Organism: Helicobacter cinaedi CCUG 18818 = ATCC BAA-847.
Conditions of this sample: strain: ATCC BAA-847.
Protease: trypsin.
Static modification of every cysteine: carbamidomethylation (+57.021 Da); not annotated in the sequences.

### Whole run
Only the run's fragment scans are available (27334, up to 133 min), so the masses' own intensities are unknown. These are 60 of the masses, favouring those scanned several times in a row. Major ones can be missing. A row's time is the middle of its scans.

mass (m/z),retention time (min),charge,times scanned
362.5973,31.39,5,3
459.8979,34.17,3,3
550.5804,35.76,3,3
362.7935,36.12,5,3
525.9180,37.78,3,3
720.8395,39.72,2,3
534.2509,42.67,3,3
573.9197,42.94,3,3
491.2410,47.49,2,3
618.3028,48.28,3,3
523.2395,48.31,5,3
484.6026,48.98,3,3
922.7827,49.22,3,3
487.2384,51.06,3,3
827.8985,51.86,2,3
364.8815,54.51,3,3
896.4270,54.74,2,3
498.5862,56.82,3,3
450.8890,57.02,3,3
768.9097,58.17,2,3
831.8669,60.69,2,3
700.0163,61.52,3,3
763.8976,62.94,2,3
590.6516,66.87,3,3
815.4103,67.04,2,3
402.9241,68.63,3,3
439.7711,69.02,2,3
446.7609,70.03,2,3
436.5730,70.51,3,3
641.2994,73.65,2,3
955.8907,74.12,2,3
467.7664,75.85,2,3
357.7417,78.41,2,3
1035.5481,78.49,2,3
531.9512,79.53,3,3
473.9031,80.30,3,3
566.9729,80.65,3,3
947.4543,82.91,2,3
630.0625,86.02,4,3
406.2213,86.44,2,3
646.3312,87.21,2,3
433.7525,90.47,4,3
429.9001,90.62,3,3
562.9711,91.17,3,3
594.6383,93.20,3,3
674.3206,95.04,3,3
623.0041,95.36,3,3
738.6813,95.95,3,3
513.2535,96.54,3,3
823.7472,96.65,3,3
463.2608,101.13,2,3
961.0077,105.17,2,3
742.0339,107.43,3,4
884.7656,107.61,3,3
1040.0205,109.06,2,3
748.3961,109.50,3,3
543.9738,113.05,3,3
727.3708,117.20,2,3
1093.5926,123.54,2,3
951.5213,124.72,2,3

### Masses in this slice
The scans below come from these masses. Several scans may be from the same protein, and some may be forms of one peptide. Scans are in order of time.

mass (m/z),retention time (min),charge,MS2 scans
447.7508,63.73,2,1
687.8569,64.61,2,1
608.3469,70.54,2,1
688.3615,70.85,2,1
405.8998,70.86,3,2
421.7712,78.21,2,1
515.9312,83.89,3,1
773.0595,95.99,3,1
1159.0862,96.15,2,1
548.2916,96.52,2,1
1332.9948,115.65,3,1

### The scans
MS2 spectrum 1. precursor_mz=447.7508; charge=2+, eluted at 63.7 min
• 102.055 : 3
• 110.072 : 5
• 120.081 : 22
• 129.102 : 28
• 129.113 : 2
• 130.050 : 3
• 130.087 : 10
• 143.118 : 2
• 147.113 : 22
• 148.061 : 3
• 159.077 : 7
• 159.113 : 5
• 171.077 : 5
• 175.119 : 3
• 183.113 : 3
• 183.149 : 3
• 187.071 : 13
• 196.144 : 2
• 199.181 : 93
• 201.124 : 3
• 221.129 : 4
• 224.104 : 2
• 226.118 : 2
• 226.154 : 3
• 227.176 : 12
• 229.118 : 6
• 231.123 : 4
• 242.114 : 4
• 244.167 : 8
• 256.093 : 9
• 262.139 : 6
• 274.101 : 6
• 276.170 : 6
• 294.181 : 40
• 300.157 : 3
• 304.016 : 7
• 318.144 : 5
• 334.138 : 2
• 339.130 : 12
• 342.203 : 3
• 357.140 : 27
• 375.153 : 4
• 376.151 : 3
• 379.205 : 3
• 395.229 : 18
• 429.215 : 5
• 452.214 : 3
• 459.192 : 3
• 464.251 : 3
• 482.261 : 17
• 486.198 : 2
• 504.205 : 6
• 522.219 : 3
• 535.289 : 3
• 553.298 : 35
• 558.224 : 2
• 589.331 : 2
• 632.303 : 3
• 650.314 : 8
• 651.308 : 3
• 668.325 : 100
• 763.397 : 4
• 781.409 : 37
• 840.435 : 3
Annotated peaks:
m/z 120.081: immonium F
m/z 129.102: y1-H2O
m/z 130.087: y1-NH3
m/z 147.113: y1
m/z 159.077: internal AS
m/z 187.071: internal DA
m/z 199.181: a2
m/z 201.124: internal LD-CO
m/z 227.176: b2
m/z 229.118: internal LD
m/z 256.093: internal DAS-H2O
m/z 274.101: internal DAS
m/z 276.170: y2-H2O
m/z 294.181: y2
m/z 300.157: internal LDA
m/z 342.203: b3
m/z 375.153: internal DAST
m/z 395.229: y3
m/z 464.251: y4-H2O
m/z 482.261: y4
m/z 535.289: y5-H2O
m/z 553.298: y5
m/z 650.314: y6-H2O
m/z 668.325: y6
m/z 763.397: y7-H2O
m/z 781.409: y7
Leading candidate: LLDASTFK
How sure: 0.99

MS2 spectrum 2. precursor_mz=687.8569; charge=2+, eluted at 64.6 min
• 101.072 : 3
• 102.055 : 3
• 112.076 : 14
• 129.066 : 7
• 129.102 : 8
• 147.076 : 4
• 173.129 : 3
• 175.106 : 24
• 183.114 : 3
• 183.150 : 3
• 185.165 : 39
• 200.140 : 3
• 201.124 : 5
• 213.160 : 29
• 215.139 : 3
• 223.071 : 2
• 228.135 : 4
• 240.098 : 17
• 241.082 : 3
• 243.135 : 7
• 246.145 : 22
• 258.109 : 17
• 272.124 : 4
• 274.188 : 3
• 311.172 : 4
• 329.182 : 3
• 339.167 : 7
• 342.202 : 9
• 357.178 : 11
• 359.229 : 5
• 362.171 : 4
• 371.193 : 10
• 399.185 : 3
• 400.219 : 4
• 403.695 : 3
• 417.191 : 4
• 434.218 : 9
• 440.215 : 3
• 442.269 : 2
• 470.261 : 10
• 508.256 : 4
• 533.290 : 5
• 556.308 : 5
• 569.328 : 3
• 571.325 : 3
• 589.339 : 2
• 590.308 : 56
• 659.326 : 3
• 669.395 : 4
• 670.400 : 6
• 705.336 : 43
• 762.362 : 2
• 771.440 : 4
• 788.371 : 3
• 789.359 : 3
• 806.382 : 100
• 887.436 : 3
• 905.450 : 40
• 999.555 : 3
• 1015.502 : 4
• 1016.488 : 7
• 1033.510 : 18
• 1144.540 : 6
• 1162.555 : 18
Annotated peaks:
m/z 101.072: immonium Q
m/z 102.055: immonium E
m/z 173.129: internal VT-CO
m/z 183.114: internal VT-H2O
m/z 185.165: a2
m/z 200.140: internal QV-CO
m/z 201.124: internal VT
m/z 213.160: b2
m/z 215.139: internal LE-CO
m/z 228.135: internal QV
m/z 240.098: internal EQ-H2O
m/z 243.135: internal LE
m/z 258.109: internal EQ
m/z 272.124: internal N[Deamidated]GV
m/z 274.188: y2
m/z 311.172: internal QVT-H2O
m/z 329.182: internal QVT
m/z 339.167: internal EQV-H2O
m/z 342.202: b3
m/z 357.178: internal EQV
m/z 371.193: internal LEQ
m/z 403.695: y7 2+
m/z 417.191: y3-NH3
m/z 434.218: y3
m/z 442.269: a4
m/z 470.261: b4
m/z 508.256: y9-H2O 2+
m/z 533.290: y4
m/z 569.328: b5
m/z 590.308: y5
m/z 705.336: y6
m/z 788.371: y7-H2O
m/z 789.359: y7-NH3
m/z 806.382: y7
m/z 887.436: y8-H2O
m/z 905.450: y8
m/z 1015.502: y9-H2O
m/z 1016.488: y9-NH3
m/z 1033.510: y9
m/z 1144.540: y10-H2O
m/z 1162.555: y10
Leading candidate: VLEQVTN[Deamidated]GVCVR
How sure: 0.99

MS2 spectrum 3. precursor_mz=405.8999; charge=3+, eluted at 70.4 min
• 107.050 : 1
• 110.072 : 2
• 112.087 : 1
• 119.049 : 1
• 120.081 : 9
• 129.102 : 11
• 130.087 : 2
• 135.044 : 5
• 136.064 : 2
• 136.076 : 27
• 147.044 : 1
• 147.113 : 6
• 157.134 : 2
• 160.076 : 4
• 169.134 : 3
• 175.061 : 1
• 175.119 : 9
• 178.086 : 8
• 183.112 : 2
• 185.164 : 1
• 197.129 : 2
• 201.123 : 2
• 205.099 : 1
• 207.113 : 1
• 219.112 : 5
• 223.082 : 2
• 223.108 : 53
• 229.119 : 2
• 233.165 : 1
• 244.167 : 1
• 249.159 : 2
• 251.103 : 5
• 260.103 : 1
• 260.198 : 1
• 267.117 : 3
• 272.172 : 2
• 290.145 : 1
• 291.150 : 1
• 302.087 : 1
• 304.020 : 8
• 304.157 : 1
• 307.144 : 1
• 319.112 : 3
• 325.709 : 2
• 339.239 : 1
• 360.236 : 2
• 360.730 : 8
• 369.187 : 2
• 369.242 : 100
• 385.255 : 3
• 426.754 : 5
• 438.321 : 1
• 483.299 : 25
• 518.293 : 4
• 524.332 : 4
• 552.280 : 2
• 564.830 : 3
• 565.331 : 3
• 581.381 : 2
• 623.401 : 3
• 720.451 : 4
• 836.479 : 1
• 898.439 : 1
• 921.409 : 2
Annotated peaks:
m/z 112.087: immonium R-NH3
m/z 136.076: immonium Y
m/z 169.134: internal PV-CO
m/z 175.119: y1
m/z 197.129: internal PV
m/z 201.123: internal ID-CO
m/z 223.108: a2
m/z 229.119: internal ID
m/z 251.103: b2
m/z 272.172: y2
m/z 360.730: y6-NH3 2+
m/z 369.242: y6 2+
m/z 385.255: y3
m/z 426.754: y7 2+
m/z 483.299: y8 2+
m/z 524.332: y4-NH3
m/z 564.830: y9 2+
m/z 565.331: y9 2+ M+1
m/z 623.401: y5-NH3
m/z 720.451: y6-NH3
Leading candidate: SYIDPVRLPR
How sure: 0.99

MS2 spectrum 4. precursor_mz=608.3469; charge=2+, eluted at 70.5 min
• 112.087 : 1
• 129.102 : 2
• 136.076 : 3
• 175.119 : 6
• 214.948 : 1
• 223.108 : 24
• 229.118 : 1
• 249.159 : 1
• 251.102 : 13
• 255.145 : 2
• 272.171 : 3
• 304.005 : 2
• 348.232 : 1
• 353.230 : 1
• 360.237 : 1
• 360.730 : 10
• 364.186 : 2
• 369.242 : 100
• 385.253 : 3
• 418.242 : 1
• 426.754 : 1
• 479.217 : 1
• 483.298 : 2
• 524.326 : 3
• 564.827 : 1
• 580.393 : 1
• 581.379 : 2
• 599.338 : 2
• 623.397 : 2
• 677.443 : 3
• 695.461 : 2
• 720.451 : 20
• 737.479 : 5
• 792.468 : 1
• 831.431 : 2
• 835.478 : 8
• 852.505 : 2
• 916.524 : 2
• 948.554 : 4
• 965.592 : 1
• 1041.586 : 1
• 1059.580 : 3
Same neutral mass as scan 3, in a different charge state and at about the same time. Recurring here: scan 3's b2, y1, y2, y3, y6 2+, y7 2+, y8 2+ and y9 2+.
Annotated peaks:
m/z 112.087: immonium R-NH3
m/z 136.076: immonium Y
m/z 175.119: y1
m/z 223.108: a2
m/z 229.118: internal ID
m/z 251.102: b2
m/z 255.145: y2-NH3
m/z 272.171: y2
m/z 353.230: internal PVR
m/z 360.730: y6-NH3 2+
m/z 364.186: b3
m/z 369.242: y6 2+
m/z 385.253: y3
m/z 418.242: y7-NH3 2+
m/z 426.754: y7 2+
m/z 479.217: b4
m/z 483.298: y8 2+
m/z 524.326: y4-NH3
m/z 564.827: y9 2+
m/z 599.338: precursor-H2O 2+
m/z 623.397: y5-NH3
m/z 720.451: y6-NH3
m/z 737.479: y6
m/z 831.431: b7
m/z 835.478: y7-NH3
m/z 852.505: y7
m/z 948.554: y8-NH3
m/z 965.592: y8
m/z 1041.586: b9
Leading candidate: SYIDPVRLPR
How sure: 0.99

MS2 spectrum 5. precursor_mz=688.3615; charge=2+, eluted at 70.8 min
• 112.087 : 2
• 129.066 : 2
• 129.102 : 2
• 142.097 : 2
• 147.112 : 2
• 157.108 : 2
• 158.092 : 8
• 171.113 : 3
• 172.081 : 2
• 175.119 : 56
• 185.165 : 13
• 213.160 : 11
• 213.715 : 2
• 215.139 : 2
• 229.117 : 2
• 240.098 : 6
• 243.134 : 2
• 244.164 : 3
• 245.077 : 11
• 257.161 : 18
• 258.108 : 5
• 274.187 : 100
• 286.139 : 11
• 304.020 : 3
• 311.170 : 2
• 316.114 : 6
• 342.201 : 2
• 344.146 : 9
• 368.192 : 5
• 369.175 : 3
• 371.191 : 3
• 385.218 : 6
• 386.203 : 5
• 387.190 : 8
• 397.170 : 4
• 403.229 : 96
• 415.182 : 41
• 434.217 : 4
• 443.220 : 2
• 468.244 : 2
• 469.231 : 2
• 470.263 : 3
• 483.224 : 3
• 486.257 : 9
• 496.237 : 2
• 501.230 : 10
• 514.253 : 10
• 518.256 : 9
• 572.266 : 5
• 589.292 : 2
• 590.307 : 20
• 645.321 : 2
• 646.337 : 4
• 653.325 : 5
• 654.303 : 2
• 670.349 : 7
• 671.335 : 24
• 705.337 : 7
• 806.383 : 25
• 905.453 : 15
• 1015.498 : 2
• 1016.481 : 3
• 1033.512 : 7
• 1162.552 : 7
Annotated peaks:
m/z 112.087: immonium R-NH3
m/z 157.108: y1-H2O
m/z 158.092: y1-NH3
m/z 175.119: y1
m/z 185.165: a2
m/z 213.160: b2
m/z 215.139: internal LE-CO
m/z 240.098: internal EQ-H2O
m/z 243.134: internal LE
m/z 257.161: y2-NH3
m/z 258.108: internal EQ
m/z 274.187: y2
m/z 342.201: b3
m/z 371.191: internal LEQ
m/z 434.217: y3
m/z 470.263: b4
m/z 590.307: y5
m/z 705.337: y6
m/z 806.383: y7
m/z 905.453: y8
m/z 1015.498: y9-H2O
m/z 1016.481: y9-NH3
m/z 1033.512: y9
m/z 1162.552: y10
Leading candidate: VLEQVTN[Deamidated]GVCVR isolated at M+1
How sure: 0.90

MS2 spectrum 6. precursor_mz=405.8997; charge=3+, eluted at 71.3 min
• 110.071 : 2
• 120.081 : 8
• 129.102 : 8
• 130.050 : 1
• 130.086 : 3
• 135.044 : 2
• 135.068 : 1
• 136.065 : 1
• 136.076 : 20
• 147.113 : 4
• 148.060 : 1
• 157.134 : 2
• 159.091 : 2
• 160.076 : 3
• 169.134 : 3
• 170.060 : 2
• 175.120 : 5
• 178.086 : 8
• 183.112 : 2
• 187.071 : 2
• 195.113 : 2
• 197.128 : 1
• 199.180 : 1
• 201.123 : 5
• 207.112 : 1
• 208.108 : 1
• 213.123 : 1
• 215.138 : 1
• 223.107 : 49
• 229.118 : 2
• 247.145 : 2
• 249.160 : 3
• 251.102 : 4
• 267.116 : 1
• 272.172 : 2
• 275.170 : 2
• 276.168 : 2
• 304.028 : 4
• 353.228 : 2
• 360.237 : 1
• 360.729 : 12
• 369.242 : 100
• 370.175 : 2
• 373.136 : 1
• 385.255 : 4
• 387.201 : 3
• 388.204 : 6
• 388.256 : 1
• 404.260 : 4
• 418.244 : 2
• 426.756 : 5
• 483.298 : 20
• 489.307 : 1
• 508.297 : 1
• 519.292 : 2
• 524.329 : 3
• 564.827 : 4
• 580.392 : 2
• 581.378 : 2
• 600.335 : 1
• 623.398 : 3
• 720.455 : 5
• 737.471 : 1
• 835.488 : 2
Same precursor as scan 3. Shared peaks include scan 3's b2, y1, y2, y3, y6 2+, y7 2+, y8 2+ and y9 2+.
Annotated peaks:
m/z 136.076: immonium Y
m/z 169.134: internal PV-CO
m/z 175.120: y1
m/z 197.128: internal PV
m/z 201.123: internal ID-CO
m/z 223.107: a2
m/z 229.118: internal ID
m/z 251.102: b2
m/z 272.172: y2
m/z 353.228: internal PVR
m/z 360.729: y6-NH3 2+
m/z 369.242: y6 2+
m/z 385.255: y3
m/z 418.244: y7-NH3 2+
m/z 426.756: y7 2+
m/z 483.298: y8 2+
m/z 524.329: y4-NH3
m/z 564.827: y9 2+
m/z 623.398: y5-NH3
m/z 720.455: y6-NH3
m/z 737.471: y6
m/z 835.488: y7-NH3
Leading candidate: SYIDPVRLPR
How sure: 0.99

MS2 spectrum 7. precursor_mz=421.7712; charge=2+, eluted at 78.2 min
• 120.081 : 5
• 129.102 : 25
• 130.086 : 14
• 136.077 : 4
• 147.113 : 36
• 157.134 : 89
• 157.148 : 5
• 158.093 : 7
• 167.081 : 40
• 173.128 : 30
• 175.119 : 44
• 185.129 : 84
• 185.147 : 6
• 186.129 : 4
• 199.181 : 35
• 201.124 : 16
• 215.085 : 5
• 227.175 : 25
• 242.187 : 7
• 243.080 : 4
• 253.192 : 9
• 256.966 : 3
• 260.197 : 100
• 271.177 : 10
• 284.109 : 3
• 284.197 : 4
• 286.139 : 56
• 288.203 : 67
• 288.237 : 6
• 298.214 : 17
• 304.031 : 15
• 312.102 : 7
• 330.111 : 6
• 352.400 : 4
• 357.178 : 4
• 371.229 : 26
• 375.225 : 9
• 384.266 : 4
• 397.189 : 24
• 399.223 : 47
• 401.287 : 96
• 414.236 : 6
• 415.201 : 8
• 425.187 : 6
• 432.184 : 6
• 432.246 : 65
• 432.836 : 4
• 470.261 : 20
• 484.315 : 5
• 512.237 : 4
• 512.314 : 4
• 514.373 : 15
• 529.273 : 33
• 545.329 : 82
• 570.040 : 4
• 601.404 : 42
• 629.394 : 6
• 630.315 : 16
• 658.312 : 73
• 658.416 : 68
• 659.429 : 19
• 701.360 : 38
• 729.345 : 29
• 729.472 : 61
Annotated peaks:
m/z 129.102: y1-H2O
m/z 130.086: y1-NH3
m/z 147.113: y1
m/z 157.134: a2
m/z 185.129: b2
m/z 242.187: y2-H2O
m/z 260.197: y2
m/z 284.197: internal IIG
m/z 286.139: internal IGD
m/z 298.214: b3
m/z 375.225: y3
m/z 399.223: internal IIGD
m/z 414.236: y4-H2O
m/z 432.246: y4
m/z 545.329: y5
m/z 658.416: y6
Leading candidate: IAIIGDIK
How sure: 0.99

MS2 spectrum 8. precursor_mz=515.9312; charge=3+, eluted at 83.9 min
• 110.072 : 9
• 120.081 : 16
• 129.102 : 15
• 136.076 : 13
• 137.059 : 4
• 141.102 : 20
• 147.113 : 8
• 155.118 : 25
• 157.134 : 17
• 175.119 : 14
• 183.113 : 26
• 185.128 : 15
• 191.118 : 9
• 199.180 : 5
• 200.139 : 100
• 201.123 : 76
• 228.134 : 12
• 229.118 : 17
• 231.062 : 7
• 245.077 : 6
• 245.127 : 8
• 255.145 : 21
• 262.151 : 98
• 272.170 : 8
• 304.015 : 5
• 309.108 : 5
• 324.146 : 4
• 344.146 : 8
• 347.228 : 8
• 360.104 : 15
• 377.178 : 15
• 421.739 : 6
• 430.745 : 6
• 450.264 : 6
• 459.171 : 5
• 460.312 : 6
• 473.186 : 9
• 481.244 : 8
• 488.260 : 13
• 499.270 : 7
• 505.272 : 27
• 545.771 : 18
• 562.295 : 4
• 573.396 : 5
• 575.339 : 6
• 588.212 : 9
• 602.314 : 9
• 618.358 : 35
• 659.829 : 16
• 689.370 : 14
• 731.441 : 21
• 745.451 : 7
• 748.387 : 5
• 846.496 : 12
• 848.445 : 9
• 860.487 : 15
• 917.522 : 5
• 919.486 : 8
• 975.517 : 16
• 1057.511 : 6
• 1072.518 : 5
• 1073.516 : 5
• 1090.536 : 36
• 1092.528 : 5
Annotated peaks:
m/z 175.119: y1
m/z 200.139: a2
m/z 201.123: internal ID-CO
m/z 228.134: b2
m/z 229.118: internal ID
m/z 231.062: internal DD
m/z 245.077: internal DE
m/z 245.127: y2-NH3
m/z 262.151: y2
m/z 344.146: internal DID
m/z 360.104: internal DDE
m/z 377.178: y3
m/z 421.739: y7-H2O 2+
m/z 430.745: y7 2+
m/z 459.171: internal DIDD
m/z 473.186: internal IDDE
m/z 488.260: y8 2+
m/z 505.272: y4
m/z 545.771: y9 2+
m/z 602.314: y10 2+
m/z 618.358: y5
m/z 659.829: y11 2+
m/z 731.441: y6
m/z 860.487: y7
m/z 975.517: y8
m/z 1072.518: y9-H2O
m/z 1073.516: y9-NH3
m/z 1090.536: y9
Leading candidate: NIDIDDELLKDSR
How sure: 0.99

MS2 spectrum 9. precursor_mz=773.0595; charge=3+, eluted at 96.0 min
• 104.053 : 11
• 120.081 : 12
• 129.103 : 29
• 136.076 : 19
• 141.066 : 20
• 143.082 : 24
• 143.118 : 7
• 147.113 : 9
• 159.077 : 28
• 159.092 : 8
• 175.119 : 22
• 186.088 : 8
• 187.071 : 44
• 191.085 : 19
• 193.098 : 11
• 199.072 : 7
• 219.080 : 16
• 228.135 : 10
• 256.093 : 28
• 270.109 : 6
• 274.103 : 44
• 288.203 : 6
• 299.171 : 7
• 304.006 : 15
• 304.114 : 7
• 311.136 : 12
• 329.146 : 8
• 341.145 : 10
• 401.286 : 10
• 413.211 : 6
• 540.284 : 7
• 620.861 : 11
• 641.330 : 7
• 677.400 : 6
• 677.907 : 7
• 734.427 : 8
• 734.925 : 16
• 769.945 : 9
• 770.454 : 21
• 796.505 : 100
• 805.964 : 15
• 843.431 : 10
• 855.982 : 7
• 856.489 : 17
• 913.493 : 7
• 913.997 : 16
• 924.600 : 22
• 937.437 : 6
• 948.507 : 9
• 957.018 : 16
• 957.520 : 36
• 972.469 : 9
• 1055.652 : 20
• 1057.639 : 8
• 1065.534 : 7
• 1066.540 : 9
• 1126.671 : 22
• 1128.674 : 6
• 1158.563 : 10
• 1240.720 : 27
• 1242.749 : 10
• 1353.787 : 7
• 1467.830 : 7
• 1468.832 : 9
Annotated peaks:
m/z 104.053: immonium M
m/z 143.082: internal AA
m/z 159.077: a2
m/z 175.119: y1
m/z 186.088: internal AN
m/z 187.071: b2
m/z 191.085: internal SM-CO
m/z 219.080: internal SM
m/z 228.135: internal NL
m/z 256.093: b3-H2O
m/z 274.103: b3
m/z 288.203: y2
m/z 299.171: internal ANL
m/z 304.114: internal SDT
m/z 401.286: y3
m/z 413.211: internal ANLN
m/z 620.861: y11 2+
m/z 677.400: y12 2+
m/z 677.907: y12 2+ M+1
m/z 734.427: y13 2+
m/z 769.945: y14 2+
m/z 796.505: y7
m/z 855.982: y16 2+
m/z 913.493: y17 2+
m/z 913.997: y17 2+ M+1
m/z 924.600: y8
m/z 948.507: y18-NH3 2+
m/z 957.018: y18 2+
m/z 957.520: y18 2+ M+1
m/z 1055.652: y9
m/z 1126.671: y10
m/z 1240.720: y11
m/z 1353.787: y12
m/z 1467.830: y13
m/z 1468.832: y13 M+1
Leading candidate: GESMSDTAANLNAMKPNAIIIR
How sure: 0.99

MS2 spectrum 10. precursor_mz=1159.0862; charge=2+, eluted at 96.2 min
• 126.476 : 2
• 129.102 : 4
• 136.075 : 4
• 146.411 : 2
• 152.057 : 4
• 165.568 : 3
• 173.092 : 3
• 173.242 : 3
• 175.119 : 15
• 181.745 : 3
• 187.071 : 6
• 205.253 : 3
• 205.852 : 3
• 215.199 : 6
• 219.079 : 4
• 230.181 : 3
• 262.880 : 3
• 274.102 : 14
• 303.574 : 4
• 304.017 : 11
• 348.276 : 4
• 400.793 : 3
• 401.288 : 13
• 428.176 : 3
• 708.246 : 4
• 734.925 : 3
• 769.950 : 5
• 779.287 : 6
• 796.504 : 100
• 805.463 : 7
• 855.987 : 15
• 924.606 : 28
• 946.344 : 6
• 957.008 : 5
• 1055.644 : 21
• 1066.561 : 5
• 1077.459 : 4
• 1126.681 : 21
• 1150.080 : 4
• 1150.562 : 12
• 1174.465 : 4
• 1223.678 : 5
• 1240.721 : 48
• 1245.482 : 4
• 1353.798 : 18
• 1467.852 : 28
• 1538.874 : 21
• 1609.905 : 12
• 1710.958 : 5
The same neutral mass as scan 9, at another charge and at about the same time. The peaks in common include that scan's y9, y10, y11, y12, y13, y14 2+, y16 2+ and y18 2+.
Annotated peaks:
m/z 173.092: internal TA
m/z 175.119: y1
m/z 187.071: b2
m/z 219.079: internal SM
m/z 274.102: b3
m/z 401.288: y3
m/z 708.246: b7
m/z 769.950: y14 2+
m/z 779.287: b8
m/z 796.504: y7
m/z 805.463: y15 2+
m/z 855.987: y16 2+
m/z 924.606: y8
m/z 946.344: b10-H2O
m/z 957.008: y18 2+
m/z 1055.644: y9
m/z 1077.459: b11
m/z 1126.681: y10
m/z 1150.080: precursor-H2O 2+
m/z 1150.562: precursor-NH3 2+
m/z 1174.465: b12-NH3
m/z 1223.678: y11-NH3
m/z 1240.721: y11
m/z 1245.482: b13-NH3
m/z 1353.798: y12
m/z 1467.852: y13
m/z 1538.874: y14
m/z 1609.905: y15
m/z 1710.958: y16
Leading candidate: GESMSDTAANLNAMKPNAIIIR
How sure: 0.99

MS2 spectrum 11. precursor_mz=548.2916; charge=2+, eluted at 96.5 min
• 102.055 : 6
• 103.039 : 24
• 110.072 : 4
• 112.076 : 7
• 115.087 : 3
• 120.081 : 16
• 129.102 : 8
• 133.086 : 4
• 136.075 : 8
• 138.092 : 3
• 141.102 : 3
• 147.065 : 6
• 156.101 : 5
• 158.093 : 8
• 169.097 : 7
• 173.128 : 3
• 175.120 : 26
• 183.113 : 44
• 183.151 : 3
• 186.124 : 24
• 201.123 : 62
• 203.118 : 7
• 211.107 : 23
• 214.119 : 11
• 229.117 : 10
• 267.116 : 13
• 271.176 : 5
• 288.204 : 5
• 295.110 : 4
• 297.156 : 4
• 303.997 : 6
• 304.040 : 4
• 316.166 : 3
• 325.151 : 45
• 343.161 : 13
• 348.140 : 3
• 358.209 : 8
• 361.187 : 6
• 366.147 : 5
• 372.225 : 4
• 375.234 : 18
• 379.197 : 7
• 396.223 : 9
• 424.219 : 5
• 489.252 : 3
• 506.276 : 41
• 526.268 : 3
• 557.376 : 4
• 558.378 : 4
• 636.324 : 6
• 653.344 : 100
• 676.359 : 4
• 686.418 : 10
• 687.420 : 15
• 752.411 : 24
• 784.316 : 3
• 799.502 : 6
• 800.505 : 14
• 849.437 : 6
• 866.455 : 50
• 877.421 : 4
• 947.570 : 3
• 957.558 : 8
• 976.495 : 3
Annotated peaks:
m/z 102.055: a1
m/z 120.081: immonium F
m/z 158.093: y1-NH3
m/z 175.120: y1
m/z 186.124: internal VN-CO
m/z 201.123: a2
m/z 211.107: b2-H2O
m/z 214.119: internal VN
m/z 229.117: b2
m/z 271.176: y2-NH3
m/z 288.204: y2
m/z 325.151: b3-H2O
m/z 343.161: b3
m/z 348.140: internal FMS-H2O
m/z 358.209: y3-NH3
m/z 361.187: internal NVF
m/z 366.147: internal FMS
m/z 375.234: y3
m/z 424.219: b4-H2O
m/z 489.252: y4-NH3
m/z 506.276: y4
m/z 653.344: y5
m/z 752.411: y6
m/z 866.455: y7
Leading candidate: EVNVFMSLR isolated at M+1
How sure: 0.90

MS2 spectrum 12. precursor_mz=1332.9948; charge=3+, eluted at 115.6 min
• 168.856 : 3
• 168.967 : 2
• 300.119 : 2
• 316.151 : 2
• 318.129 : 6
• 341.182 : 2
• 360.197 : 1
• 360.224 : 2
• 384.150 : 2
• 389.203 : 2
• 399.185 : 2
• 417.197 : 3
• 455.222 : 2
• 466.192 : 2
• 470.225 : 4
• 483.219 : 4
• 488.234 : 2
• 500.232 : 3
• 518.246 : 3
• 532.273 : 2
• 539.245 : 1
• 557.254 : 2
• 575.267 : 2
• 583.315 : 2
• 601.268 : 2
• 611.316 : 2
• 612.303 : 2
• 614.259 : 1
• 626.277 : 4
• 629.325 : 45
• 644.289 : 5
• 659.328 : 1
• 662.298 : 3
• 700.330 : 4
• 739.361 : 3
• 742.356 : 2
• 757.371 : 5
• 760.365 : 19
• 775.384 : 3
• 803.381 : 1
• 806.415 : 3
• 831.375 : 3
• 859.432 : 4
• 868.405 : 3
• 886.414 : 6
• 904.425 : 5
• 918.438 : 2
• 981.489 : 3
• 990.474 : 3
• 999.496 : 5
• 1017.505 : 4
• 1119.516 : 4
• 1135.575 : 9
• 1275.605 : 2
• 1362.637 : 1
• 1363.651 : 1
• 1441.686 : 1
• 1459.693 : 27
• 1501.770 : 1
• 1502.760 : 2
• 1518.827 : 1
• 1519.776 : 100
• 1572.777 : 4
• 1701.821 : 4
Annotated peaks:
m/z 990.474: b19-H2O 2+
m/z 999.496: b19 2+
m/z 1501.770: b15-NH3
m/z 1502.760: b15-NH3 M+1
m/z 1518.827: b15
Leading candidate: VETGKLLDASTFKAGM[Oxidation]TACVCVLGVAWLGN[Deamidated]TFVDGYK isolated at M+1
How sure: 0.40
Other candidates: IDVFRSGGHGGQSVNTTDSAVRITHIPTGISVSMQDEK, 0.05; other, 0.55

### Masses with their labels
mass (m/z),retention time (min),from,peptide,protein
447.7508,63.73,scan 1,LLDASTFK,C4-dicarboxylate transporter DcuA (A0AAI8QHT3)
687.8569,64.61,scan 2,VLEQVTN[Deamidated]GVCVR,pyrB
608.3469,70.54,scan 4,SYIDPVRLPR,C4-dicarboxylate transporter DcuA (A0AAI8QHT3)
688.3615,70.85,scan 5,VLEQVTN[Deamidated]GVCVR isolated at M+1,pyrB
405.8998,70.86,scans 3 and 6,SYIDPVRLPR,C4-dicarboxylate transporter DcuA (A0AAI8QHT3)
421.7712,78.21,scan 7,IAIIGDIK,pyrB
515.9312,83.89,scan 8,NIDIDDELLKDSR,pyrB
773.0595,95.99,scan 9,GESMSDTAANLNAMKPNAIIIR,pyrB
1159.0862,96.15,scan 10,GESMSDTAANLNAMKPNAIIIR,pyrB
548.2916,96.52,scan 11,EVNVFMSLR isolated at M+1,pyrB
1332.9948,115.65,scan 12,VETGKLLDASTFKAGM[Oxidation]TACVCVLGVAWLGN[Deamidated]TFVDGYK isolated at M+1 (only a guess),"C4-dicarboxylate transporter DcuA (A0AAI8QHT3), if the peptide is right"

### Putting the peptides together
- Scans 1, 3, 4 and 6: 2 peptides of C4-dicarboxylate transporter DcuA (HCBAA847_2141, A0AAI8QHT3). These scans cover residues 389-398 and 424-431 of its 579 residues. Scan 12 may belong here too.
- Scans 2, 5, 7, 8, 9, 10 and 11: 5 peptides of Aspartate carbamoyltransferase (pyrB, A0AAI8QHR6). These scans cover residues 85-106, 161-168, 213-221, 265-277 and 280-291 of its 300 residues.